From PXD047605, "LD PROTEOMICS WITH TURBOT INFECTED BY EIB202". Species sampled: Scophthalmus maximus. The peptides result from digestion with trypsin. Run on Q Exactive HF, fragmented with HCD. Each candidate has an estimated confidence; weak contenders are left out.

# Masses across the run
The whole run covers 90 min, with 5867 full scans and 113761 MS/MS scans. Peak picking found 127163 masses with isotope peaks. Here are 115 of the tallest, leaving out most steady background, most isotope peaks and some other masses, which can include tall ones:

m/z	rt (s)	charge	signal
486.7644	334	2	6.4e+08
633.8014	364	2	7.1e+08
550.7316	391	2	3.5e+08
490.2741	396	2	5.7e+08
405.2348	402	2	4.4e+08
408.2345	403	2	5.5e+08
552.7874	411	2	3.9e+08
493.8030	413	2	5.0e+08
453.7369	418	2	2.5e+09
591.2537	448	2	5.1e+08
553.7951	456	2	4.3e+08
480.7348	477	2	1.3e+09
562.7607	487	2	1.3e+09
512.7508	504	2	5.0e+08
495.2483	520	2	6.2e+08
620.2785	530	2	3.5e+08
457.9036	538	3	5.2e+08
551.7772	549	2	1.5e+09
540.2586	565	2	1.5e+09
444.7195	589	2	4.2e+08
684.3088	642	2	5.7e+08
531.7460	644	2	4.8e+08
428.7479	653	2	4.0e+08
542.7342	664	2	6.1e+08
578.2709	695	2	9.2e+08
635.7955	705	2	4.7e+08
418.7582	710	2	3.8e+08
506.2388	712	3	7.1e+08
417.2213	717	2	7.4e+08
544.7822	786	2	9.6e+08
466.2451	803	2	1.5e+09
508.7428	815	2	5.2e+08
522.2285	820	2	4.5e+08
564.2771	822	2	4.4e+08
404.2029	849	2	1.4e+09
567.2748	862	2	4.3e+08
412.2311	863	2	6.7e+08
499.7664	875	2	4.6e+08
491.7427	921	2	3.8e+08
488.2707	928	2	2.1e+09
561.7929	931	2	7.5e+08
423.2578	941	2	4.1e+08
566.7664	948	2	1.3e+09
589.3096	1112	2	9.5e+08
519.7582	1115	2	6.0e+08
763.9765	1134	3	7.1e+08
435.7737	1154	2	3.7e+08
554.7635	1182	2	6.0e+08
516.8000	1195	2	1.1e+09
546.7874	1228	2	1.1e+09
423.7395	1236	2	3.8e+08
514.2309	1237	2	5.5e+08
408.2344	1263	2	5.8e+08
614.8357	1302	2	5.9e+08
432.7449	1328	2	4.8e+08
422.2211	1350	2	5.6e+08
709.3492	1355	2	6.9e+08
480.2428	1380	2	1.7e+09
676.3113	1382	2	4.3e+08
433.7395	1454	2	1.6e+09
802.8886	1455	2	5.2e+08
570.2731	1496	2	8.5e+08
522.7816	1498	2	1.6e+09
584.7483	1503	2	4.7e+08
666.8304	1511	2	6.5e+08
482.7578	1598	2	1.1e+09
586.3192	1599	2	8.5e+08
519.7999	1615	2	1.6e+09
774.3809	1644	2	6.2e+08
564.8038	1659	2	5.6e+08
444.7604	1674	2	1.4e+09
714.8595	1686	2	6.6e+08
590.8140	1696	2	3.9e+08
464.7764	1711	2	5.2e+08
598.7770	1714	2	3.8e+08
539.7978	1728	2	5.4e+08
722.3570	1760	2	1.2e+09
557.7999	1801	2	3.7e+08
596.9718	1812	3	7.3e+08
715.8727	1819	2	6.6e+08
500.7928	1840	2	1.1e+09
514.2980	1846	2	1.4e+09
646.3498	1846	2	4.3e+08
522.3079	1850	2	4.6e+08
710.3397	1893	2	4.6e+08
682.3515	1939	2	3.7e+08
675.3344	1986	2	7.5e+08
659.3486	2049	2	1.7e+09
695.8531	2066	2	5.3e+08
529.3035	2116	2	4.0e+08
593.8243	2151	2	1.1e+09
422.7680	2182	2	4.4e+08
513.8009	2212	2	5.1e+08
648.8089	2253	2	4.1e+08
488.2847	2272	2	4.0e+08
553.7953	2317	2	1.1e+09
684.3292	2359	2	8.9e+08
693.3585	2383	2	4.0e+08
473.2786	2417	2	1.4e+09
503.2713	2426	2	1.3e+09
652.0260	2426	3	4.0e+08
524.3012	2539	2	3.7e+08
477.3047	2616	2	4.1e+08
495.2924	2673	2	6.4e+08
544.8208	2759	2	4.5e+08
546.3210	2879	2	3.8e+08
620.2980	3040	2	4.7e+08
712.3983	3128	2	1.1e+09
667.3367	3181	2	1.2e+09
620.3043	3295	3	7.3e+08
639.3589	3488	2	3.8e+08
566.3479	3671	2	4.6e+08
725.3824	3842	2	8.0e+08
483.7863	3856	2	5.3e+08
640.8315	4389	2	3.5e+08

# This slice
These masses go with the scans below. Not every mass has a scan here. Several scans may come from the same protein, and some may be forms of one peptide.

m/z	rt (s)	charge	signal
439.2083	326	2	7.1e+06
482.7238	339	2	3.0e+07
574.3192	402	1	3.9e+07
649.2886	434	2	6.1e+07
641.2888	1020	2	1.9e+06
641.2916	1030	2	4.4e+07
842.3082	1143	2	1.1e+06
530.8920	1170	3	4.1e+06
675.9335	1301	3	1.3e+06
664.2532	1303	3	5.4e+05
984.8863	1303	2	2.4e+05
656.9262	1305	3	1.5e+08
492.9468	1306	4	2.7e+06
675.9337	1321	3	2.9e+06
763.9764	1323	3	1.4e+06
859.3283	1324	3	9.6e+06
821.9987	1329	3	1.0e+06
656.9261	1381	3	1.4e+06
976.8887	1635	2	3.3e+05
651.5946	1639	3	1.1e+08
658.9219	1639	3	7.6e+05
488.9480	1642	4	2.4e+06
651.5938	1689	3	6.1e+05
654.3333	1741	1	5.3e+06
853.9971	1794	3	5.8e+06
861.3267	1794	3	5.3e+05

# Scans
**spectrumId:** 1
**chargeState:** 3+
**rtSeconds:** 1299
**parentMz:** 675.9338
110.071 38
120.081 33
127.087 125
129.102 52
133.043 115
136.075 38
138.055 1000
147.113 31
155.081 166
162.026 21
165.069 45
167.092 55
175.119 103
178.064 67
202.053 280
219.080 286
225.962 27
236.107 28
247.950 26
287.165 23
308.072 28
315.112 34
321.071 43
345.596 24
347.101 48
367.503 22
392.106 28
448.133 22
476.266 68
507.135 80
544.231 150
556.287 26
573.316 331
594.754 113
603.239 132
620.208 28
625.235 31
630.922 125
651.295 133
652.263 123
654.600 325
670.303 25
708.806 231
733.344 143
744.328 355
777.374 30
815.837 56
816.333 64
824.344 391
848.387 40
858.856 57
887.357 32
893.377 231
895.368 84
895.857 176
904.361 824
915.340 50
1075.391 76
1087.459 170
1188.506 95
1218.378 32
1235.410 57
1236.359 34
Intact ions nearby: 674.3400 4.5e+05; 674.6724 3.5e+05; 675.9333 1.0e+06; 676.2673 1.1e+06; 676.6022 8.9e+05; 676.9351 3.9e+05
Peak annotations: 175.12 (y1), 476.27 (y4), 573.32 (y5), 287.17 (y5^2), 733.34 (y6), 893.38 (y7), 1087.46 (y8), 544.23 (y8^2), 1188.51 (y9), 594.75 (y9^2), 651.30 (y10^2), 708.81 (y11^2), 744.33 (y12^2), 824.34 (y13^2), 904.36 (y14^2), 603.24 (y14^3), 219.08 (b2), 556.29 (y5-17), 815.84 (y13-17^2), 895.37 (y14-18^2), 895.86 (y14-17^2), 155.08 (b2-64), 315.11 (b3-64), 654.60 (precursor-64^3), 308.07 (internal M(+15.99)C(+57.02)), 321.07 (internal C(+57.02)C(+57.02)), 347.10 (internal C(+57.02)AD), 392.11 (internal C(+57.02)C(+57.02)A), 507.14 (internal C(+57.02)C(+57.02)AD), 110.07 (immonium H), 120.08 (immonium F), 133.04 (immonium C(cam)), 816.33 (y13-17^2 iso1)
Rank 1: AM(+15.99)C(+57.02)C(+57.02)ADLTH(+57.02)C(+57.02)C(+57.02)PPGFR
Estimated probability: 90%
Next best: none found
From: Granulins domain-containing protein (LOC118292178, A0A8D3APB7)

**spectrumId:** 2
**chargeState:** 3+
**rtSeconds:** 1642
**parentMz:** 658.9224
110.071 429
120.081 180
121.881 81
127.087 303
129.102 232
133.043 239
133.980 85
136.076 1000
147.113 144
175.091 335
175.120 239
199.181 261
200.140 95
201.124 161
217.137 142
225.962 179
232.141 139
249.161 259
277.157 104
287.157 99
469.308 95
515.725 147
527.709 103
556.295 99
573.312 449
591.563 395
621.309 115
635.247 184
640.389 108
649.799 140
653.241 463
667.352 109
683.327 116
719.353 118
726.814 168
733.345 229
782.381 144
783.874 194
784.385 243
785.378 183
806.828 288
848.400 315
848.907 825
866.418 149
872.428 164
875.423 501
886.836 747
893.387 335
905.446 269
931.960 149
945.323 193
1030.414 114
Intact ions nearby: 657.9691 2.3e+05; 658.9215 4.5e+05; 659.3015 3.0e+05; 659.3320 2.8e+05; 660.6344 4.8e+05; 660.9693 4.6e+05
Compared with scan 1, this peptide measures about 51.03 Da lighter. The peaks in common include scan 1's y1, y5, y5^2, y6 and y7.
Peak annotations: 175.12 (y1), 573.31 (y5), 287.16 (y5^2), 733.35 (y6), 893.39 (y7), 515.73 (y8^2), 726.81 (y12^2), 806.83 (y13^2), 886.84 (y14^2), 591.56 (y14^3), 635.25 (y15^3), 945.32 (b8), 556.30 (y5-17), 175.09 (a2), 653.24 (precursor-17^3), 110.07 (immonium H), 120.08 (immonium F), 133.04 (immonium C(cam))
Rank 1: AMC(+57.02)C(+57.02)ADLTHC(+57.02)C(+57.02)PPGFR with a sodium ion in place of a proton (+21.982 Da) (unlocalised)
Estimated probability: 90%
Next best: none found
From: Granulins domain-containing protein (LOC118292178, A0A8D3APB7)

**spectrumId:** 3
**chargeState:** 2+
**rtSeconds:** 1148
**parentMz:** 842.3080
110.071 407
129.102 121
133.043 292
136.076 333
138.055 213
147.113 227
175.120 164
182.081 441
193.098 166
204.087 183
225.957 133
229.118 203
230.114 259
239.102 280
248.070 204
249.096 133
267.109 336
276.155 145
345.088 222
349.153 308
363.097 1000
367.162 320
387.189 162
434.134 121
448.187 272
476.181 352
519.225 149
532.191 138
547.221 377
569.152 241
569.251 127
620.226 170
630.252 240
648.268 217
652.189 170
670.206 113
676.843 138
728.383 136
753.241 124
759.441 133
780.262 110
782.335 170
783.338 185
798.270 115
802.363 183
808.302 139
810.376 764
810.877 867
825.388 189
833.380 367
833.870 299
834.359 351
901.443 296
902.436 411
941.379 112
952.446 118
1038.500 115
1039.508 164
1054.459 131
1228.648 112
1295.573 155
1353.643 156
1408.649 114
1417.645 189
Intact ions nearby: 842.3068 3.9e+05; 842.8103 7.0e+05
Peak annotations: 182.08 (y1), 239.10 (y2), 367.16 (y3), 569.25 (y5), 248.07 (b2), 363.10 (b3), 476.18 (b4), 547.22 (b5), 648.27 (b6), 808.30 (b7), 349.15 (y3-18), 345.09 (b3-18), 630.25 (b6-18), 133.04 (a1), 448.19 (a4), 519.23 (a5), 387.19 (internal SDLA), 569.15 (internal TC(+57.02)C(+57.02)M(+15.99)), 136.08 (immonium Y)
Rank 1: C(+57.02)SDLATC(+57.02)C(+57.02)M(+15.99)TTQGY
Estimated probability: 99%
Next best: none found
From: Granulins domain-containing protein (LOC118292178, A0A8D3APB7)

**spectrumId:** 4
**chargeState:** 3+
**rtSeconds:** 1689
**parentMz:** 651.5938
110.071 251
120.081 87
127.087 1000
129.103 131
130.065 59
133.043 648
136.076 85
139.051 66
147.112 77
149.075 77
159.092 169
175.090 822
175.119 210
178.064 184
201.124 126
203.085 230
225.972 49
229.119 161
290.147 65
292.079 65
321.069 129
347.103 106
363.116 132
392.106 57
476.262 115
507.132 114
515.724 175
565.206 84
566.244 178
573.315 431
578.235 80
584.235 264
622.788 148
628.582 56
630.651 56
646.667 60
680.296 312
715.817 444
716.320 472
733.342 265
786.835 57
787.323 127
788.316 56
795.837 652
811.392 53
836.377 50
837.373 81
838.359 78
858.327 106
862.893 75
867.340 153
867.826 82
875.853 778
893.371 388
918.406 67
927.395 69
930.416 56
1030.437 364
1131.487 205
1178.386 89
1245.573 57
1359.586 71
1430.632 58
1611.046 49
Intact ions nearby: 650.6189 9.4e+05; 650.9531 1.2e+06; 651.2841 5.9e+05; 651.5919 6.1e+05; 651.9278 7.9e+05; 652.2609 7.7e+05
Against scan 2, this peptide measures about 21.99 Da lighter. Recurring here: that scan's y1, y5, y6, y7 and y8^2. Moved by the same mass, divided by the ion's charge: that scan's y12^2 to 715.82, y13^2 to 795.84, y14^2 to 875.85, y14^3 to 584.24.
Peak annotations: 175.12 (y1), 476.26 (y4), 573.32 (y5), 733.34 (y6), 893.37 (y7), 1030.44 (y8), 515.72 (y8^2), 1131.49 (y9), 566.24 (y9^2), 622.79 (y10^2), 1359.59 (y11), 680.30 (y11^2), 1430.63 (y12), 715.82 (y12^2), 795.84 (y13^2), 875.85 (y14^2), 584.24 (y14^3), 203.09 (b2), 363.12 (b3), 716.32 (y6-17), 786.84 (y13-18^2), 787.32 (y13-17^2), 867.34 (y14-17^2), 175.09 (a2), 201.12 (internal DL-28), 229.12 (internal DL), 292.08 (internal MC(+57.02)), 321.07 (internal C(+57.02)C(+57.02)), 347.10 (internal C(+57.02)AD), 392.11 (internal C(+57.02)C(+57.02)A), 507.13 (internal C(+57.02)C(+57.02)AD), 110.07 (immonium H), 120.08 (immonium F), 133.04 (immonium C(cam))
Rank 1: AMC(+57.02)C(+57.02)ADLTHC(+57.02)C(+57.02)PPGFR
Estimated probability: 99%
Next best: none found
From: Granulins domain-containing protein (LOC118292178, A0A8D3APB7)

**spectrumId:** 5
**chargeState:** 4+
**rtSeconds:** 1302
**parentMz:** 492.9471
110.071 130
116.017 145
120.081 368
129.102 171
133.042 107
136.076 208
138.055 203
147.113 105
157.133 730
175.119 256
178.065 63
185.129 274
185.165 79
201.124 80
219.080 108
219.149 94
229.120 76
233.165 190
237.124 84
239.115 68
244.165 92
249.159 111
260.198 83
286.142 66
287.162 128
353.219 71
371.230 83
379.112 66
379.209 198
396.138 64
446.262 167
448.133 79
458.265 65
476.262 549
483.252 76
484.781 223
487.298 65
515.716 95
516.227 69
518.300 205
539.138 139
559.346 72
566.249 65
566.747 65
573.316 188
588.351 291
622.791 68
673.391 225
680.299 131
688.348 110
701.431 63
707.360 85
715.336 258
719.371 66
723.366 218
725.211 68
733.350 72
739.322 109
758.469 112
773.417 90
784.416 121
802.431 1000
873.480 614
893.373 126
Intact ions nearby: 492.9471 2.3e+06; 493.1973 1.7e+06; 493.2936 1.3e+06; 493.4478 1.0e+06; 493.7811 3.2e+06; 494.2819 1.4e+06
Against scan 1, the neutral mass is about 57.02 Da lighter. Recurring here: that scan's b2, y1, y4, y5, y5^2, y6 and y7. Moved by the same mass, divided by the ion's charge: that scan's y8^2 to 515.72, y9^2 to 566.25, y10^2 to 622.79, y11^2 to 680.30.
Peak annotations: 175.12 (y1), 379.21 (y3), 476.26 (y4), 573.32 (y5), 287.16 (y5^2), 733.35 (y6), 893.37 (y7), 515.72 (y8^2), 566.25 (y9^2), 622.79 (y10^2), 680.30 (y11^2), 219.08 (b2), 379.11 (b3), 539.14 (b4), 725.21 (b6), 110.07 (immonium H), 120.08 (immonium F), 133.04 (immonium C(cam)), 566.75 (y9^2 iso1)
Rank 1: AM(+15.99)C(+57.02)C(+57.02)ADLTHC(+57.02)C(+57.02)PPGFR
Estimated probability: 99%
Next best: none found
From: Granulins domain-containing protein (LOC118292178, A0A8D3APB7)
Likely also present: IDGITIQAR, charge 2, m/z 493.78; its peaks: 229.12 (b2), 286.14 (b3), 487.30 (y4), 588.35 (y5), 701.43 (y6), 873.48 (y8)

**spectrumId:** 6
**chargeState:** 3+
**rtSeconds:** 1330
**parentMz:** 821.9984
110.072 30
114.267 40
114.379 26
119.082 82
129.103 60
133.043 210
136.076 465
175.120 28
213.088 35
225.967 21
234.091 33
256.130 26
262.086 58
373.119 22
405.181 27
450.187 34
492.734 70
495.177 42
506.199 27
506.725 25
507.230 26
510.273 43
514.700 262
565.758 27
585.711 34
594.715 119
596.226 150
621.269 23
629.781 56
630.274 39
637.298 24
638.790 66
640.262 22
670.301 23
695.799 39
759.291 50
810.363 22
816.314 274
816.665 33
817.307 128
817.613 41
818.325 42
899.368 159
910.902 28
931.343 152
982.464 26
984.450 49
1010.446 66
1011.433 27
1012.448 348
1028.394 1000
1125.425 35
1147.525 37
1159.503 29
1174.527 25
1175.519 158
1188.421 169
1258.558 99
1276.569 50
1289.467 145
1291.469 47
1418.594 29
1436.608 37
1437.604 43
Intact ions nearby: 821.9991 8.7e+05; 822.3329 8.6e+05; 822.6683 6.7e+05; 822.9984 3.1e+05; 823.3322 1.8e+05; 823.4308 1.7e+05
Peak annotations: 175.12 (y1), 495.18 (y3), 596.23 (y4), 759.29 (y5), 816.31 (y6), 931.34 (y7), 1028.39 (y8), 514.70 (y8^2), 1188.42 (y9), 594.72 (y9^2), 1289.47 (y10), 510.27 (b5), 670.30 (b6), 899.37 (b8), 450.19 (b8^2), 1012.45 (b9), 506.73 (b9^2), 1175.52 (b10), 1276.57 (b11), 638.79 (b11^2), 1436.61 (b12), 585.71 (y9-18^2), 256.13 (b3-18), 1258.56 (b11-18), 629.78 (b11-18^2), 630.27 (b11-17^2), 1418.59 (b12-18), 1147.53 (a10), 213.09 (internal PD), 234.09 (internal TC(+57.02)-28), 262.09 (internal TC(+57.02)), 373.12 (internal C(+57.02)PD), 110.07 (immonium H), 133.04 (immonium C(cam)), 136.08 (immonium Y), 507.23 (b9^2 iso1), 1437.60 (b12 iso1)
Rank 1: SSVVHC(+57.02)DNLYTC(+57.02)PDGYTC(+57.02)C(+57.02)R
Estimated probability: 99%
Next best: none found
From: Granulins domain-containing protein (LOC118292178, A0A8D3APB7)

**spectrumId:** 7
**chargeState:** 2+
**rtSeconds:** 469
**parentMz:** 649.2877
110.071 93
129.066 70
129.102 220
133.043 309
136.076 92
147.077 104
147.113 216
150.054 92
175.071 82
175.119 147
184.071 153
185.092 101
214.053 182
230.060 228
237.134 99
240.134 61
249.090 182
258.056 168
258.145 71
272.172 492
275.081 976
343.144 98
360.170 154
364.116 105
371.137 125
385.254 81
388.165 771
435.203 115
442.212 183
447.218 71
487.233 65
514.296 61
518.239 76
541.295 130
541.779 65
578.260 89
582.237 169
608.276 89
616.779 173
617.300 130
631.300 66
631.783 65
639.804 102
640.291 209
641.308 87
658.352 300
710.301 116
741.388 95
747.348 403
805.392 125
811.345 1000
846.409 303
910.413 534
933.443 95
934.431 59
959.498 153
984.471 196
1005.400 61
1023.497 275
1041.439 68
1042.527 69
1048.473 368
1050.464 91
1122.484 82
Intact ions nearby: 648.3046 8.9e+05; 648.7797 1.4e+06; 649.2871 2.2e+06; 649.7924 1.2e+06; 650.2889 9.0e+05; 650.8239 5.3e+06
Peak annotations: 147.11 (y1), 435.20 (y3), 582.24 (y4), 710.30 (y5), 811.35 (y6), 910.41 (y7), 1023.50 (y8), 275.08 (b2), 388.17 (b3), 487.23 (b4), 129.10 (y1-18), 258.15 (y2-17), 518.24 (y4-64), 747.35 (y6-64), 846.41 (y7-64), 959.50 (y8-64), 258.06 (b2-17), 371.14 (b3-17), 1005.40 (b8-18), 133.04 (a1), 360.17 (a3)
Rank 1: C(+57.02)NLVTQM(+15.99)C(+57.02)QK
Estimated probability: 99%
Next best: none found
From: Granulins domain-containing protein (LOC118292178, A0A8D3APB7)

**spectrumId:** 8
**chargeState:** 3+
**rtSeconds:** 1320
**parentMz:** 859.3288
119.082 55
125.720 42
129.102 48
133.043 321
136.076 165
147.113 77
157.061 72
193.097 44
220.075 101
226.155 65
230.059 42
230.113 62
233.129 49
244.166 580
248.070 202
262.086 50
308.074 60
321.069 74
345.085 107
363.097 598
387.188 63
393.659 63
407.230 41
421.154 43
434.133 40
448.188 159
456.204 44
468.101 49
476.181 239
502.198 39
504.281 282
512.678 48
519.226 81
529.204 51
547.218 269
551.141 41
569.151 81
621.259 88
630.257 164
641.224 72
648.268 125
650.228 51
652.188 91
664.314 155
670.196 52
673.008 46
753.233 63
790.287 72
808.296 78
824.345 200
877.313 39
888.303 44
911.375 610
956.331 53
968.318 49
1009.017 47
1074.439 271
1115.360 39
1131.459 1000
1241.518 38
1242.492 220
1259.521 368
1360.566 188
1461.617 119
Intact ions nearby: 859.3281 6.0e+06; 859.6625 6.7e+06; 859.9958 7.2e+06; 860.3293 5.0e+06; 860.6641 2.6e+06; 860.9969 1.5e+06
Compared with scan 3, this peptide measures about 892.36 Da heavier. Shared peaks include that scan's b2, b3, b4, b5, b6 and b7. Moved by the same mass: that scan's y1 to 1074.44 (y8 here), y2 to 1131.46 (y9 here), y3 to 1259.52 (y10 here), y5 to 1461.62 (y12 here).
Peak annotations: 147.11 (y1), 244.17 (y2), 407.23 (y3), 504.28 (y4), 664.31 (y5), 824.35 (y6), 911.38 (y7), 1074.44 (y8), 1131.46 (y9), 1259.52 (y10), 630.26 (y10^2), 1360.57 (y11), 1461.62 (y12), 248.07 (b2), 363.10 (b3), 476.18 (b4), 547.22 (b5), 648.27 (b6), 808.30 (b7), 1115.36 (b9), 129.10 (y1-18), 226.16 (y2-18), 1241.52 (y10-18), 1242.49 (y10-17), 621.26 (y10-18^2), 230.06 (b2-18), 345.09 (b3-18), 529.20 (b5-18), 790.29 (b7-18), 133.04 (a1), 220.08 (a2), 448.19 (a4), 519.23 (a5), 230.11 (internal TQ), 262.09 (internal TC(+57.02)), 308.07 (internal C(+57.02)M(+15.99)), 321.07 (internal C(+57.02)C(+57.02)), 387.19 (internal SDLA), 421.15 (internal C(+57.02)PY), 468.10 (internal C(+57.02)C(+57.02)M(+15.99)), 569.15 (internal TC(+57.02)C(+57.02)M(+15.99)), 136.08 (immonium Y)
Rank 1: C(+57.02)SDLATC(+57.02)C(+57.02)M(+15.99)TTQGYSC(+57.02)C(+57.02)PYPK
Estimated probability: 99%
Next best: none found
From: Granulins domain-containing protein (LOC118292178, A0A8D3APB7)

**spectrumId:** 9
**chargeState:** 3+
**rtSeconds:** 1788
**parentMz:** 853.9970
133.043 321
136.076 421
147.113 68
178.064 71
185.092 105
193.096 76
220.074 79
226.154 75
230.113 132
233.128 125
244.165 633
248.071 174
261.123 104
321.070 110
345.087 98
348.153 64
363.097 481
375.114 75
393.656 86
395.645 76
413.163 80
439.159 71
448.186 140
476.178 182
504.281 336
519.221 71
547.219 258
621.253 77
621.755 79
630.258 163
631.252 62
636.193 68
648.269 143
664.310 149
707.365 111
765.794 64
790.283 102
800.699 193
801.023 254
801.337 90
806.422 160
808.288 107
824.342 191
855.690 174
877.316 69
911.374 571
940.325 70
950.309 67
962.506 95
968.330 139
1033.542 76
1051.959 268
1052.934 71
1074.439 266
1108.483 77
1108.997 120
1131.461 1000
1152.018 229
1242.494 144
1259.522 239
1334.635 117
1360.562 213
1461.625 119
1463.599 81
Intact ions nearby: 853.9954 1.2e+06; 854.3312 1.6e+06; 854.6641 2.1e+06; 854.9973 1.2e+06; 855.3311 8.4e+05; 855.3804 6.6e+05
Against scan 8, this peptide measures about 16.00 Da lighter. Shared peaks include scan 8's y6, y7, y8, y9, y10, y10^2, y11 and y12.
Peak annotations: 147.11 (y1), 244.17 (y2), 504.28 (y4), 664.31 (y5), 824.34 (y6), 911.37 (y7), 1074.44 (y8), 1131.46 (y9), 1259.52 (y10), 630.26 (y10^2), 1360.56 (y11), 1461.63 (y12), 248.07 (b2), 363.10 (b3), 476.18 (b4), 547.22 (b5), 648.27 (b6), 808.29 (b7), 968.33 (b8), 226.15 (y2-18), 1242.49 (y10-17), 621.25 (y10-18^2), 621.76 (y10-17^2), 345.09 (b3-18), 790.28 (b7-18), 950.31 (b8-18), 133.04 (a1), 220.07 (a2), 448.19 (a4), 519.22 (a5), 230.11 (internal TQ), 233.13 (internal PY-28), 261.12 (internal PY), 321.07 (internal C(+57.02)C(+57.02)), 136.08 (immonium Y)
Rank 1: C(+57.02)SDLATC(+57.02)C(+57.02)MTTQGYSC(+57.02)C(+57.02)PYPK
Estimated probability: 99%
Next best: none found
From: Granulins domain-containing protein (LOC118292178, A0A8D3APB7)

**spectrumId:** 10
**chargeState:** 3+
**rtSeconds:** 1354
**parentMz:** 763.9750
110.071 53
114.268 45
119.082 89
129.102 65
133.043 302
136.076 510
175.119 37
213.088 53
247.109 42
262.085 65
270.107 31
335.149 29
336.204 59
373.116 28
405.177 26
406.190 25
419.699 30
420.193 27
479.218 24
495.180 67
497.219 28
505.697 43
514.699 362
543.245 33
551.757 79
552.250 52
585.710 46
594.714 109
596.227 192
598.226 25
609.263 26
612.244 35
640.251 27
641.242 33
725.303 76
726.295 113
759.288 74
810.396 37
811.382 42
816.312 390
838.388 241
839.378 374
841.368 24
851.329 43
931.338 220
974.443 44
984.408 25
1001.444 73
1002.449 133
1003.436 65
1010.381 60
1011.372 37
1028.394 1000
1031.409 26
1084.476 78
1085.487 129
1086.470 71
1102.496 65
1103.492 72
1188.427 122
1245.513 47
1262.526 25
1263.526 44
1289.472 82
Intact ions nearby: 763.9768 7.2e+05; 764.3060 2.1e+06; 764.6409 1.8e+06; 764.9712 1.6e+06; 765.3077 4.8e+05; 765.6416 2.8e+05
Compared with scan 6, this peptide measures about 174.07 Da lighter. Shared peaks include scan 6's y5, y6, y7, y8, y8^2, y9, y9^2 and y10. Moved by the same mass, divided by the ion's charge: scan 6's b5 to 336.20 (b3 here), b8 to 725.30 (b6 here), b9 to 838.39 (b7 here), b9^2 to 419.70 (b7^2 here), b10 to 1001.44 (b8 here).
Peak annotations: 175.12 (y1), 335.15 (y2), 495.18 (y3), 596.23 (y4), 759.29 (y5), 816.31 (y6), 931.34 (y7), 1028.39 (y8), 514.70 (y8^2), 1188.43 (y9), 594.71 (y9^2), 1289.47 (y10), 336.20 (b3), 725.30 (b6), 838.39 (b7), 419.70 (b7^2), 1001.44 (b8), 1102.50 (b9), 551.76 (b9^2), 1262.53 (b10), 1010.38 (y8-18), 1011.37 (y8-17), 505.70 (y8-18^2), 585.71 (y9-18^2), 1084.48 (b9-18), 543.25 (b9-17^2), 1245.51 (b10-17), 810.40 (a7), 213.09 (internal PD), 262.09 (internal TC(+57.02)), 270.11 (internal PDG), 373.12 (internal C(+57.02)PD), 110.07 (immonium H), 133.04 (immonium C(cam)), 136.08 (immonium Y), 1103.49 (b9 iso1)
Rank 1: VVHC(+57.02)DNLYTC(+57.02)PDGYTC(+57.02)C(+57.02)R
Estimated probability: 99%
Next best: none found
From: Granulins domain-containing protein (LOC118292178, A0A8D3APB7)

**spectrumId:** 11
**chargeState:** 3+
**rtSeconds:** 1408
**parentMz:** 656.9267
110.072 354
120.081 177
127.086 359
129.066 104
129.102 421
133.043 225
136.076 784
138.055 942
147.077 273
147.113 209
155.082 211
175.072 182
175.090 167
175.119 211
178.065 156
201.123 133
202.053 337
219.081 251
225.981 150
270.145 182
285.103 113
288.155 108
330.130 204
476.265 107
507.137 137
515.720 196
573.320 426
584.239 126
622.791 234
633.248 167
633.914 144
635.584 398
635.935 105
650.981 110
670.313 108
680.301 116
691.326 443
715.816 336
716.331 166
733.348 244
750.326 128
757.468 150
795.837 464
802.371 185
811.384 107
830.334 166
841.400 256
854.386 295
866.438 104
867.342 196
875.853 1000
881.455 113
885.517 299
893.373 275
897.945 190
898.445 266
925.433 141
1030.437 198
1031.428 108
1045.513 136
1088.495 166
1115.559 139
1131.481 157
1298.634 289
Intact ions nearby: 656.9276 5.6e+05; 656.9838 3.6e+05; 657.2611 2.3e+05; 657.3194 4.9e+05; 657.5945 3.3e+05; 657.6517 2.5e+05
Same neutral mass as scan 5, in a different charge state, but 2 min later. Recurring here: that scan's y1, y4, y5, y6, y7, y8^2, y10^2 and y11^2.
Peak annotations: 175.12 (y1), 476.27 (y4), 573.32 (y5), 733.35 (y6), 893.37 (y7), 1030.44 (y8), 515.72 (y8^2), 1131.48 (y9), 622.79 (y10^2), 680.30 (y11^2), 715.82 (y12^2), 795.84 (y13^2), 875.85 (y14^2), 584.24 (y14^3), 633.25 (y15^3), 219.08 (b2), 716.33 (y6-17), 867.34 (y14-17^2), 155.08 (b2-64), 507.14 (internal C(+57.02)C(+57.02)AD), 110.07 (immonium H), 120.08 (immonium F), 133.04 (immonium C(cam))
Rank 1: AM(+15.99)C(+57.02)C(+57.02)ADLTHC(+57.02)C(+57.02)PPGFR
Estimated probability: 99%
Next best: none found
From: Granulins domain-containing protein (LOC118292178, A0A8D3APB7)

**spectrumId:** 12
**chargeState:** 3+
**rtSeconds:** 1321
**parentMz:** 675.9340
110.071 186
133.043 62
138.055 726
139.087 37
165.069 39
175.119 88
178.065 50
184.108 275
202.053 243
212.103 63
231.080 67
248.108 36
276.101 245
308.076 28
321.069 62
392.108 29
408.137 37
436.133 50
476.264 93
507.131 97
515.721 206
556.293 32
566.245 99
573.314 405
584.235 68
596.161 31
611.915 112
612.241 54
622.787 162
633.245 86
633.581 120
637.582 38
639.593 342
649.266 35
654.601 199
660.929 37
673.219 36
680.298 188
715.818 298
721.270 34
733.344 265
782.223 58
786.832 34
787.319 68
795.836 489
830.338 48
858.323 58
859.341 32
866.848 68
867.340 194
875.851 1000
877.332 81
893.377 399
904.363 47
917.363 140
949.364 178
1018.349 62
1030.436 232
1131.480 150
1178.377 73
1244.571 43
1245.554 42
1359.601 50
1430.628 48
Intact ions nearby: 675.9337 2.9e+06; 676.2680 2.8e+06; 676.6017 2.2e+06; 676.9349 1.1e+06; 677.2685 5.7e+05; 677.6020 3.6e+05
Same precursor as scan 1 and at about the same time. A modification may sit on another residue here, which would move the fragments between the two sites. Shared peaks include that scan's y1, y4, y5, y6 and y7.
Peak annotations: 175.12 (y1), 476.26 (y4), 573.31 (y5), 733.34 (y6), 893.38 (y7), 1030.44 (y8), 515.72 (y8^2), 1131.48 (y9), 566.25 (y9^2), 1244.57 (y10), 622.79 (y10^2), 1359.60 (y11), 680.30 (y11^2), 1430.63 (y12), 715.82 (y12^2), 795.84 (y13^2), 875.85 (y14^2), 584.24 (y14^3), 949.36 (y15^2), 633.25 (y15^3), 276.10 (b2), 436.13 (b3), 596.16 (b4), 782.22 (b6), 556.29 (y5-17), 786.83 (y13-18^2), 787.32 (y13-17^2), 866.85 (y14-18^2), 867.34 (y14-17^2), 917.36 (y15-64^2), 212.10 (b2-64), 248.11 (a2), 408.14 (a3), 654.60 (precursor-64^3), 308.08 (internal M(+15.99)C(+57.02)), 321.07 (internal C(+57.02)C(+57.02)), 392.11 (internal C(+57.02)C(+57.02)A), 507.13 (internal C(+57.02)C(+57.02)AD), 110.07 (immonium H), 133.04 (immonium C(cam)), 633.58 (y15^3 iso1)
Rank 1: (+57.02)-AM(+15.99)C(+57.02)C(+57.02)ADLTHC(+57.02)C(+57.02)PPGFR
Estimated probability: 85%
Next best: none of these 15%
From: Granulins domain-containing protein (LOC118292178, A0A8D3APB7)

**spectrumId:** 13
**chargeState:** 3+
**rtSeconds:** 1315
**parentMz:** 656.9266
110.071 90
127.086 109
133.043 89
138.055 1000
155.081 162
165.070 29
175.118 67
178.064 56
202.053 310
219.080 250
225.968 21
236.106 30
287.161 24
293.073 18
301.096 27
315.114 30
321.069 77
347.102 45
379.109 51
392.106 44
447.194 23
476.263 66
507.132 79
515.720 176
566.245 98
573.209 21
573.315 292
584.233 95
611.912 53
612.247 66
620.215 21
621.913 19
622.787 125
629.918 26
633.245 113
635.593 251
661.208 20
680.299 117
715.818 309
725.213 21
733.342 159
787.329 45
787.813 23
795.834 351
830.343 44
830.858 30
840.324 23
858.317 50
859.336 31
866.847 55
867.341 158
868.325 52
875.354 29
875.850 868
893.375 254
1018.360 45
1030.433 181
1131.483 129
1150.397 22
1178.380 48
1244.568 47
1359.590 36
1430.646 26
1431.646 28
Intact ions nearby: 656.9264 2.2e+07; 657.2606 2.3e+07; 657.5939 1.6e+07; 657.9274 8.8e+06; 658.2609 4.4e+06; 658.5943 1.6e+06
The same precursor as scan 11, but 2 min earlier. Shared peaks include that scan's y9, y10^2, y11^2, y12^2, y13^2, y14^2, y14^3 and y15^3.
Peak annotations: 175.12 (y1), 476.26 (y4), 573.32 (y5), 287.16 (y5^2), 733.34 (y6), 893.38 (y7), 447.19 (y7^2), 1030.43 (y8), 515.72 (y8^2), 1131.48 (y9), 566.25 (y9^2), 1244.57 (y10), 622.79 (y10^2), 1359.59 (y11), 680.30 (y11^2), 715.82 (y12^2), 795.83 (y13^2), 875.85 (y14^2), 584.23 (y14^3), 633.25 (y15^3), 219.08 (b2), 379.11 (b3), 866.85 (y14-18^2), 867.34 (y14-17^2), 155.08 (b2-64), 315.11 (b3-64), 661.21 (b6-64), 635.59 (precursor-64^3), 293.07 (internal C(+57.02)C(+57.02)-28), 321.07 (internal C(+57.02)C(+57.02)), 347.10 (internal C(+57.02)AD), 392.11 (internal C(+57.02)C(+57.02)A), 507.13 (internal C(+57.02)C(+57.02)AD), 110.07 (immonium H), 133.04 (immonium C(cam))
Rank 1: AM(+15.99)C(+57.02)C(+57.02)ADLTHC(+57.02)C(+57.02)PPGFR
Estimated probability: 99%
Next best: none found
From: Granulins domain-containing protein (LOC118292178, A0A8D3APB7)

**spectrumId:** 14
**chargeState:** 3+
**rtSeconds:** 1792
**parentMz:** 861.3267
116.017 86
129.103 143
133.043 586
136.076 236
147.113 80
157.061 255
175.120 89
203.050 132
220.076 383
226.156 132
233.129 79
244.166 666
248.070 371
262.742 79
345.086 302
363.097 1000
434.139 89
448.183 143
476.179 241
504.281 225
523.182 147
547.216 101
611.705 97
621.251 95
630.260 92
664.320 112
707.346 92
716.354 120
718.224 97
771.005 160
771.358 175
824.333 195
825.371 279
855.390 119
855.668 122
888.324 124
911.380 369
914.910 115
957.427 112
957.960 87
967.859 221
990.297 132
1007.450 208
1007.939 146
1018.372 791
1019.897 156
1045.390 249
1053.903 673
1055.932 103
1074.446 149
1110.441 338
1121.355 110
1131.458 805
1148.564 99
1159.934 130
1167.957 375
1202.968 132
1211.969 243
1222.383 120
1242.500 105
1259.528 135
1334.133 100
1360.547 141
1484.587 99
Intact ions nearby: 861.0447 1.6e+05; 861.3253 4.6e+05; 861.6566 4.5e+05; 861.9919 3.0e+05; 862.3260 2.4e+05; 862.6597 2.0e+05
Peak annotations: none
Rank 1: unknown

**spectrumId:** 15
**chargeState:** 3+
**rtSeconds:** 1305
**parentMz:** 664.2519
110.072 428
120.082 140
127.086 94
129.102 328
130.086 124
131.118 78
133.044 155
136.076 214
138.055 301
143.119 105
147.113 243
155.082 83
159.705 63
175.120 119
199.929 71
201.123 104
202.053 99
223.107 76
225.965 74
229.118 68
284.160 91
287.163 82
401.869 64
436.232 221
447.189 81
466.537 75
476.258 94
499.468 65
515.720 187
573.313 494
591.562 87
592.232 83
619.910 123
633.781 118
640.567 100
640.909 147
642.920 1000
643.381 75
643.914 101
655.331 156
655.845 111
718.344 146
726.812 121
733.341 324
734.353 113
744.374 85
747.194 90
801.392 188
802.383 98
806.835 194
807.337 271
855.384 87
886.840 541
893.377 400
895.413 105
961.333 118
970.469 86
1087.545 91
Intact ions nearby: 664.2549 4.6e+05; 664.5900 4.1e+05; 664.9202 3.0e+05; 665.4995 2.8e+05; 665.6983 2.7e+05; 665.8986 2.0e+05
Compared with scan 2, this peptide measures about 15.99 Da heavier. Recurring here: that scan's y5^2, y6, y7, y8^2, y12^2, y13^2, y14^2 and y14^3. Moved by the same mass: scan 2's b8 to 961.33.
Peak annotations: 175.12 (y1), 476.26 (y4), 573.31 (y5), 287.16 (y5^2), 733.34 (y6), 893.38 (y7), 447.19 (y7^2), 515.72 (y8^2), 726.81 (y12^2), 806.84 (y13^2), 886.84 (y14^2), 591.56 (y14^3), 747.19 (b6), 961.33 (b8), 155.08 (b2-64), 642.92 (precursor-64^3), 110.07 (immonium H), 120.08 (immonium F), 133.04 (immonium C(cam)), 807.34 (y13^2 iso1)
Rank 1: AM(+15.99)C(+57.02)C(+57.02)ADLTHC(+57.02)C(+57.02)PPGFR and a sodium ion in place of a proton (+21.982 Da), position not fixed by the fragments
Estimated probability: 90%
Next best: none found
From: Granulins domain-containing protein (LOC118292178, A0A8D3APB7)

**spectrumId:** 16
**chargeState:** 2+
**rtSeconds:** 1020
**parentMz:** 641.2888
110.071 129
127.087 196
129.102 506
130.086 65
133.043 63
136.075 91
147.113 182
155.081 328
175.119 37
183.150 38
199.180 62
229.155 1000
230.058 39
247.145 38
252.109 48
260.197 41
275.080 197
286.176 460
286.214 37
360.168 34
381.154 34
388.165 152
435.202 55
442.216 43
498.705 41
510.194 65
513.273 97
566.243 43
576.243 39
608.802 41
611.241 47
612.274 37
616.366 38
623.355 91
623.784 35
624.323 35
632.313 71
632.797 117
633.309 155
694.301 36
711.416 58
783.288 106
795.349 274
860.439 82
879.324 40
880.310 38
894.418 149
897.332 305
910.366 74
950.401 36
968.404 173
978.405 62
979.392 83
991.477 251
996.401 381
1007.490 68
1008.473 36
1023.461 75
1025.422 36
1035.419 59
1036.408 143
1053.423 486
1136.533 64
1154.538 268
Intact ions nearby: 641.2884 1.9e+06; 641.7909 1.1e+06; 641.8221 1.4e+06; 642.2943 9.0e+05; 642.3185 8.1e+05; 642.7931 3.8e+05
Compared with scan 7, this peptide measures about 16.00 Da lighter. The peaks in common include scan 7's b2, b3, y1 and y3. Shifted by that mass: that scan's y4 to 566.24, y5 to 694.30, y6 to 795.35, y7 to 894.42.
Peak annotations: 147.11 (y1), 435.20 (y3), 566.24 (y4), 694.30 (y5), 795.35 (y6), 894.42 (y7), 275.08 (b2), 388.17 (b3), 129.10 (y1-18), 130.09 (y1-17), 133.04 (a1), 360.17 (a3)
Rank 1: C(+57.02)NLVTQMC(+57.02)QK
Estimated probability: 99%
Next best: none found
From: Granulins domain-containing protein (LOC118292178, A0A8D3APB7)
Likely also present: KYMEDNELLK, charge 2, m/z 641.82; its peaks: 260.20 (y2), 616.37 (y5), 860.44 (y7), 910.37 (b7), 991.48 (y8), 1136.53 (b9), 1154.54 (y9)

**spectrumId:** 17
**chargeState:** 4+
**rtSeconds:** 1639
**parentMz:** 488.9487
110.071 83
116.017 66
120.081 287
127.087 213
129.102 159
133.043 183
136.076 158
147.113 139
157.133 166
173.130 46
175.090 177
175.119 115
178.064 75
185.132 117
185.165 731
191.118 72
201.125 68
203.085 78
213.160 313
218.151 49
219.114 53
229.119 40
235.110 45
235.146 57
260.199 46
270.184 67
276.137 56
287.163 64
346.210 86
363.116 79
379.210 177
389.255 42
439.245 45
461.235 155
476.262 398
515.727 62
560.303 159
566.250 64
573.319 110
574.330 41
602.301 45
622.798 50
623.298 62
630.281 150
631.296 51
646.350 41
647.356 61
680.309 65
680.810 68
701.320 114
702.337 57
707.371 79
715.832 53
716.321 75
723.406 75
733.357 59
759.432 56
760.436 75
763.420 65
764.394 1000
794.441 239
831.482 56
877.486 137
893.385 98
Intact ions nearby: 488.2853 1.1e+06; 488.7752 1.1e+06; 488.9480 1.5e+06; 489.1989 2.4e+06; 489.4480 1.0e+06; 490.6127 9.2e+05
The same neutral mass as scan 4, in a different charge state. Shared peaks include scan 4's y5, y6, y7, y8^2, y9^2, y10^2, y11^2 and y12^2.
Peak annotations: 175.12 (y1), 379.21 (y3), 476.26 (y4), 573.32 (y5), 287.16 (y5^2), 733.36 (y6), 893.39 (y7), 515.73 (y8^2), 566.25 (y9^2), 622.80 (y10^2), 680.31 (y11^2), 715.83 (y12^2), 203.09 (b2), 363.12 (b3), 716.32 (y6-17), 175.09 (a2), 110.07 (immonium H), 120.08 (immonium F), 133.04 (immonium C(cam)), 623.30 (y10^2 iso1), 680.81 (y11^2 iso1)
Rank 1: AMC(+57.02)C(+57.02)ADLTHC(+57.02)C(+57.02)PPGFR
Estimated probability: 99%
Next best: none found
From: Granulins domain-containing protein (LOC118292178, A0A8D3APB7)

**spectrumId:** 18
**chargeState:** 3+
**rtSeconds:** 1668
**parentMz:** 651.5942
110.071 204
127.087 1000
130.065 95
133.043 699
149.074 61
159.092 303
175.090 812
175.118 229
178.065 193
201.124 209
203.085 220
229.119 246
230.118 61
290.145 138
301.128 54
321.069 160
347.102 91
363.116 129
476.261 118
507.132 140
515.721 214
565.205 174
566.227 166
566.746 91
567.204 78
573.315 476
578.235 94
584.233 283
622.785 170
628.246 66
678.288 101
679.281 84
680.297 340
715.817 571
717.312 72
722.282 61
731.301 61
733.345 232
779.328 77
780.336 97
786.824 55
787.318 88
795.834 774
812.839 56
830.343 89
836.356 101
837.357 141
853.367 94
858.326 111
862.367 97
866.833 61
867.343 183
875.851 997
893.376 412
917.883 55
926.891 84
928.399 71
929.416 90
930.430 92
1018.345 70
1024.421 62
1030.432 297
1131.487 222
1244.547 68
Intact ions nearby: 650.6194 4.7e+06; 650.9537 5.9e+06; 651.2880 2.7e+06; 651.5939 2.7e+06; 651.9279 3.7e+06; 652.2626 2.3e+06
The same precursor as scan 4 and at about the same time. Shared peaks include that scan's y8^2, y9, y10^2, y11^2, y12^2, y13^2, y14^2 and y14^3.
Peak annotations: 175.12 (y1), 476.26 (y4), 573.32 (y5), 733.35 (y6), 893.38 (y7), 1030.43 (y8), 515.72 (y8^2), 1131.49 (y9), 622.79 (y10^2), 680.30 (y11^2), 715.82 (y12^2), 795.83 (y13^2), 875.85 (y14^2), 584.23 (y14^3), 203.09 (b2), 363.12 (b3), 230.12 (y4-17^2), 786.82 (y13-18^2), 787.32 (y13-17^2), 867.34 (y14-17^2), 175.09 (a2), 201.12 (internal DL-28), 229.12 (internal DL), 321.07 (internal C(+57.02)C(+57.02)), 347.10 (internal C(+57.02)AD), 507.13 (internal C(+57.02)C(+57.02)AD), 110.07 (immonium H), 133.04 (immonium C(cam))
Rank 1: AMC(+57.02)C(+57.02)ADLTHC(+57.02)C(+57.02)PPGFR
Estimated probability: 99%
Next best: none found
From: Granulins domain-containing protein (LOC118292178, A0A8D3APB7)

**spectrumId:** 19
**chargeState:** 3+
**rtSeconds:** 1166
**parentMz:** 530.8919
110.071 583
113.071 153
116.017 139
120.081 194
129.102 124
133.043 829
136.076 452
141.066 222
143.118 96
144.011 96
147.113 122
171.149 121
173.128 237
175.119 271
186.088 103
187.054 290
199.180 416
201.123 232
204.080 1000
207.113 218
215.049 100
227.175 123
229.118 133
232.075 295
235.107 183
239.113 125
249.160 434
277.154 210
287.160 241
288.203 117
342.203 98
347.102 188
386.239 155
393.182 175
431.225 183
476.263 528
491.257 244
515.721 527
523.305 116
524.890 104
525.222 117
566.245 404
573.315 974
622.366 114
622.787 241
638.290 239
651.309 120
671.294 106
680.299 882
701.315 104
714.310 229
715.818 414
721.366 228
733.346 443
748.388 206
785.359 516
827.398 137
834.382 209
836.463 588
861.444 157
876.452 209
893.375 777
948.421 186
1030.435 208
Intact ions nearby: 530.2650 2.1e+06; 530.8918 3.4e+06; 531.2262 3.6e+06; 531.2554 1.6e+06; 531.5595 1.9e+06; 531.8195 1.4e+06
Relative to scan 4, the neutral mass is about 362.11 Da lighter. The peaks in common include that scan's y6, y7, y8, y8^2, y9^2, y10^2, y11^2 and y12^2.
Peak annotations: 175.12 (y1), 476.26 (y4), 573.32 (y5), 287.16 (y5^2), 733.35 (y6), 893.38 (y7), 1030.44 (y8), 515.72 (y8^2), 566.25 (y9^2), 622.79 (y10^2), 680.30 (y11^2), 715.82 (y12^2), 232.08 (b2), 347.10 (b3), 671.29 (y11-18^2), 133.04 (a1), 204.08 (a2), 524.89 (precursor-18^3), 525.22 (precursor-17^3), 201.12 (internal DL-28), 229.12 (internal DL), 239.11 (internal TH), 110.07 (immonium H), 120.08 (immonium F)
Rank 1: C(+57.02)ADLTHC(+57.02)C(+57.02)PPGFR
Estimated probability: 99%
Next best: none found
From: Granulins domain-containing protein (LOC118292178, A0A8D3APB7)

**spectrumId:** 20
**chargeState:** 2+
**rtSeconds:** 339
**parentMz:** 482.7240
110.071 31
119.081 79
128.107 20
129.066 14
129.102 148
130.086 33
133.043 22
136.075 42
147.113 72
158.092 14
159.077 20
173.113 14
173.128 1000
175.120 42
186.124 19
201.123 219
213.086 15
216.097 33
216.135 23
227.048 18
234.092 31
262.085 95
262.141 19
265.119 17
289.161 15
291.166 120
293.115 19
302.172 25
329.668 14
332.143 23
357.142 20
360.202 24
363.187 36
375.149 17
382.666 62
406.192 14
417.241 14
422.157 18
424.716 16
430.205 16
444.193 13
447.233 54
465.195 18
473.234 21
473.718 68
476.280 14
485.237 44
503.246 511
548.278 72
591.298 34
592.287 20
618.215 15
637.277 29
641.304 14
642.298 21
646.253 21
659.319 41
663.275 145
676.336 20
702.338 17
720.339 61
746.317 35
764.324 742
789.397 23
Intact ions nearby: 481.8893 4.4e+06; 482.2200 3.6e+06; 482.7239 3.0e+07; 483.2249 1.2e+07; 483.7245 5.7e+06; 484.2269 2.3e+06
Peak annotations: 147.11 (y1), 291.17 (y3), 406.19 (y4), 503.25 (y5), 663.28 (y6), 332.14 (y6^2), 764.32 (y7), 382.67 (y7^2), 201.12 (b2), 302.17 (b3), 129.10 (y1-18), 130.09 (y1-17), 216.14 (y2-18), 485.24 (y5-18), 646.25 (y6-17), 746.32 (y7-18), 430.21 (y8-18^2), 444.19 (b4-18), 173.13 (a2), 473.72 (precursor-18^2), 213.09 (internal PD), 234.09 (internal TC(+57.02)-28), 262.09 (internal TC(+57.02)), 357.14 (internal PDGS), 133.04 (immonium C(cam))
Rank 1: SITC(+57.02)PDGSK
Estimated probability: 99%
Next best: none found
From: Granulins domain-containing protein (LOC118292178, A0A8D3APB7)

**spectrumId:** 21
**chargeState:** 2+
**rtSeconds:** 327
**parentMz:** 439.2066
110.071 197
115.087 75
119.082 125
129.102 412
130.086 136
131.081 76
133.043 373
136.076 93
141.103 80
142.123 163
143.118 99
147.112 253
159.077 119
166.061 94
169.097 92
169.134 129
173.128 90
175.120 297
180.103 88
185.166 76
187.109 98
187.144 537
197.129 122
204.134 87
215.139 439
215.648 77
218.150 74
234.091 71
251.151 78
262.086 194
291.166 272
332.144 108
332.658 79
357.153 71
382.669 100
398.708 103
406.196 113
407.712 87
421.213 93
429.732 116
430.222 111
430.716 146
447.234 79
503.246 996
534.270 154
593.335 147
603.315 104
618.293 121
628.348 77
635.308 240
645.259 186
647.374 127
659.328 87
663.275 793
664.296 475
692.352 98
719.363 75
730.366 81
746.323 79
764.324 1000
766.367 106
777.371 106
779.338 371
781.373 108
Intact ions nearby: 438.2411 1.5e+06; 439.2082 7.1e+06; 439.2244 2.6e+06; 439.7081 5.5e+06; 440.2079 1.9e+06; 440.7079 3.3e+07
Relative to scan 20, this peptide measures about 87.03 Da lighter. Recurring here: scan 20's y1, y3, y4, y5, y6, y6^2, y7 and y7^2. Shifted by that mass: scan 20's b3 to 215.14 (b2 here).
Peak annotations: 147.11 (y1), 291.17 (y3), 406.20 (y4), 503.25 (y5), 663.28 (y6), 332.14 (y6^2), 764.32 (y7), 382.67 (y7^2), 215.14 (b2), 129.10 (y1-18), 130.09 (y1-17), 645.26 (y6-18), 746.32 (y7-18), 197.13 (b2-18), 357.15 (b3-18), 187.14 (a2), 234.09 (internal TC(+57.02)-28), 262.09 (internal TC(+57.02)), 133.04 (immonium C(cam))
Rank 1: ITC(+57.02)PDGSK
Estimated probability: 99%
Next best: none found
From: Granulins domain-containing protein (LOC118292178, A0A8D3APB7)

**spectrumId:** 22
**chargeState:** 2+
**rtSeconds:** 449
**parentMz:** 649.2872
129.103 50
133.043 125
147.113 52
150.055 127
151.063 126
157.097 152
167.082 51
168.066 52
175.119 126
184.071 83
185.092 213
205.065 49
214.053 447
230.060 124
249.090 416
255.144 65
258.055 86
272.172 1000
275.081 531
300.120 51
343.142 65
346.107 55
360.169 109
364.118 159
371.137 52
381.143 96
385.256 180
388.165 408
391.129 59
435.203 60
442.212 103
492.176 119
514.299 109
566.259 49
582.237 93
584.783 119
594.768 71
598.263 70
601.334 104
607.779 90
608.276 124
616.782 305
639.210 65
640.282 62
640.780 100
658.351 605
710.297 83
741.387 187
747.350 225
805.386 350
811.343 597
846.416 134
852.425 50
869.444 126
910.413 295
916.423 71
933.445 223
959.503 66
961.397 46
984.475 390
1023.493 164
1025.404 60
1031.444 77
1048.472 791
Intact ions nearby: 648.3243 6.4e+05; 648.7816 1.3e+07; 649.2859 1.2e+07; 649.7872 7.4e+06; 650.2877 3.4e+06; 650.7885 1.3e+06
The same precursor as scan 7 and at about the same time. Recurring here: that scan's b3, y1, y3, y4, y5, y6, y7 and y8.
Peak annotations: 147.11 (y1), 435.20 (y3), 582.24 (y4), 710.30 (y5), 811.34 (y6), 910.41 (y7), 1023.49 (y8), 275.08 (b2), 388.17 (b3), 129.10 (y1-18), 747.35 (y6-64), 846.42 (y7-64), 959.50 (y8-64), 258.06 (b2-17), 371.14 (b3-17), 133.04 (a1), 360.17 (a3), 640.28 (precursor-18^2), 640.78 (precursor-17^2)
Rank 1: C(+57.02)NLVTQM(+15.99)C(+57.02)QK
Estimated probability: 99%
Next best: none found
From: Granulins domain-containing protein (LOC118292178, A0A8D3APB7)

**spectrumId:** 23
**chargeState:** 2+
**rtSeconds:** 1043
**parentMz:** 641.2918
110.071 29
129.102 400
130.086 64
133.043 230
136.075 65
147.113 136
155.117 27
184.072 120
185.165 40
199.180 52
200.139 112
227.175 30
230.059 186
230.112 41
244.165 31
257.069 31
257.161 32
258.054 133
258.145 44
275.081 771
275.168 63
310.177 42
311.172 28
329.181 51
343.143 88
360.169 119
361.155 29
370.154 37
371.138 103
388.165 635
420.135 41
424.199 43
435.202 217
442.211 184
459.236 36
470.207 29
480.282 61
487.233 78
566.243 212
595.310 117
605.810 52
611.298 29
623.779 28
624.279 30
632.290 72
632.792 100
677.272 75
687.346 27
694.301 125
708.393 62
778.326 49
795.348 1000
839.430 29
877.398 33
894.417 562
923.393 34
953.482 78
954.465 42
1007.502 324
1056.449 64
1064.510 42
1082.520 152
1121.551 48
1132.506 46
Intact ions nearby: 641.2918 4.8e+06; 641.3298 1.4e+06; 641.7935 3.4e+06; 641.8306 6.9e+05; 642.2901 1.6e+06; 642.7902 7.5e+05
The same precursor as scan 16 and at about the same time. Recurring here: scan 16's b2, b3, y1, y3, y4, y5, y6 and y7.
Peak annotations: 147.11 (y1), 275.17 (y2), 435.20 (y3), 566.24 (y4), 694.30 (y5), 795.35 (y6), 894.42 (y7), 1007.50 (y8), 1121.55 (y9), 275.08 (b2), 388.17 (b3), 487.23 (b4), 129.10 (y1-18), 130.09 (y1-17), 257.16 (y2-18), 258.15 (y2-17), 677.27 (y5-17), 778.33 (y6-17), 877.40 (y7-17), 257.07 (b2-18), 258.05 (b2-17), 370.15 (b3-18), 371.14 (b3-17), 470.21 (b4-17), 133.04 (a1), 360.17 (a3), 459.24 (a4), 632.29 (precursor-18^2), 230.11 (internal TQ), 311.17 (internal VTQ-18), 329.18 (internal VTQ), 343.14 (internal TQM-18), 361.16 (internal TQM), 420.14 (internal QMC(+57.02)), 632.79 (precursor-18^2 iso1)
Rank 1: C(+57.02)NLVTQMC(+57.02)QK
Estimated probability: 99%
Next best: none found
From: Granulins domain-containing protein (LOC118292178, A0A8D3APB7)

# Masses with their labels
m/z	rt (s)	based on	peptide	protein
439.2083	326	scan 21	ITC(+57.02)PDGSK	Granulins domain-containing protein (A0A8D3APB7)
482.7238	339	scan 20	SITC(+57.02)PDGSK	Granulins domain-containing protein (A0A8D3APB7)
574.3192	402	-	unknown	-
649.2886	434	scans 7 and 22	C(+57.02)NLVTQM(+15.99)C(+57.02)QK	Granulins domain-containing protein (A0A8D3APB7)
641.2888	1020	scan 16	C(+57.02)NLVTQMC(+57.02)QK	Granulins domain-containing protein (A0A8D3APB7)
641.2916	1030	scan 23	C(+57.02)NLVTQMC(+57.02)QK	Granulins domain-containing protein (A0A8D3APB7)
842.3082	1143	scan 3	C(+57.02)SDLATC(+57.02)C(+57.02)M(+15.99)TTQGY	Granulins domain-containing protein (A0A8D3APB7)
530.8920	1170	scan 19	C(+57.02)ADLTHC(+57.02)C(+57.02)PPGFR	Granulins domain-containing protein (A0A8D3APB7)
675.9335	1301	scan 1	AM(+15.99)C(+57.02)C(+57.02)ADLTH(+57.02)C(+57.02)C(+57.02)PPGFR	Granulins domain-containing protein (A0A8D3APB7)
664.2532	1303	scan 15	AM(+15.99)C(+57.02)C(+57.02)ADLTHC(+57.02)C(+57.02)PPGFR with a sodium ion in place of a proton (+21.982 Da); the site is not settled	Granulins domain-containing protein (A0A8D3APB7)
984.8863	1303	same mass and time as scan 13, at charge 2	AM(+15.99)C(+57.02)C(+57.02)ADLTHC(+57.02)C(+57.02)PPGFR	Granulins domain-containing protein (A0A8D3APB7)
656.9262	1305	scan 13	AM(+15.99)C(+57.02)C(+57.02)ADLTHC(+57.02)C(+57.02)PPGFR	Granulins domain-containing protein (A0A8D3APB7)
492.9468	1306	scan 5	AM(+15.99)C(+57.02)C(+57.02)ADLTHC(+57.02)C(+57.02)PPGFR	Granulins domain-containing protein (A0A8D3APB7)
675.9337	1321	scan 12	(+57.02)-AM(+15.99)C(+57.02)C(+57.02)ADLTHC(+57.02)C(+57.02)PPGFR	Granulins domain-containing protein (A0A8D3APB7)
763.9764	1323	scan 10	VVHC(+57.02)DNLYTC(+57.02)PDGYTC(+57.02)C(+57.02)R	Granulins domain-containing protein (A0A8D3APB7)
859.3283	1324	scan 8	C(+57.02)SDLATC(+57.02)C(+57.02)M(+15.99)TTQGYSC(+57.02)C(+57.02)PYPK	Granulins domain-containing protein (A0A8D3APB7)
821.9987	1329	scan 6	SSVVHC(+57.02)DNLYTC(+57.02)PDGYTC(+57.02)C(+57.02)R	Granulins domain-containing protein (A0A8D3APB7)
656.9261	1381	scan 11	AM(+15.99)C(+57.02)C(+57.02)ADLTHC(+57.02)C(+57.02)PPGFR	Granulins domain-containing protein (A0A8D3APB7)
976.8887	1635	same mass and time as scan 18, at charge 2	AMC(+57.02)C(+57.02)ADLTHC(+57.02)C(+57.02)PPGFR	Granulins domain-containing protein (A0A8D3APB7)
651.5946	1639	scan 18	AMC(+57.02)C(+57.02)ADLTHC(+57.02)C(+57.02)PPGFR	Granulins domain-containing protein (A0A8D3APB7)
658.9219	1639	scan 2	AMC(+57.02)C(+57.02)ADLTHC(+57.02)C(+57.02)PPGFR and a sodium ion in place of a proton (+21.982 Da), position not fixed by the fragments	Granulins domain-containing protein (A0A8D3APB7)
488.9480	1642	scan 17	AMC(+57.02)C(+57.02)ADLTHC(+57.02)C(+57.02)PPGFR	Granulins domain-containing protein (A0A8D3APB7)
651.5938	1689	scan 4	AMC(+57.02)C(+57.02)ADLTHC(+57.02)C(+57.02)PPGFR	Granulins domain-containing protein (A0A8D3APB7)
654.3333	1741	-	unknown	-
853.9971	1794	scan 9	C(+57.02)SDLATC(+57.02)C(+57.02)MTTQGYSC(+57.02)C(+57.02)PYPK	Granulins domain-containing protein (A0A8D3APB7)
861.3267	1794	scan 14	unknown	-

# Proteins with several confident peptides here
- Scans 1, 2, 3, 4, 5, 6, 7, 8, 9, 10, 11, 12, 13, 15, 16, 17, 18, 19, 20, 21, 22 and 23: 9 peptides of Granulins domain-containing protein (LOC118292178, A0A8D3APB7). These scans cover residues 21-76 and 116-135 of its 296 residues.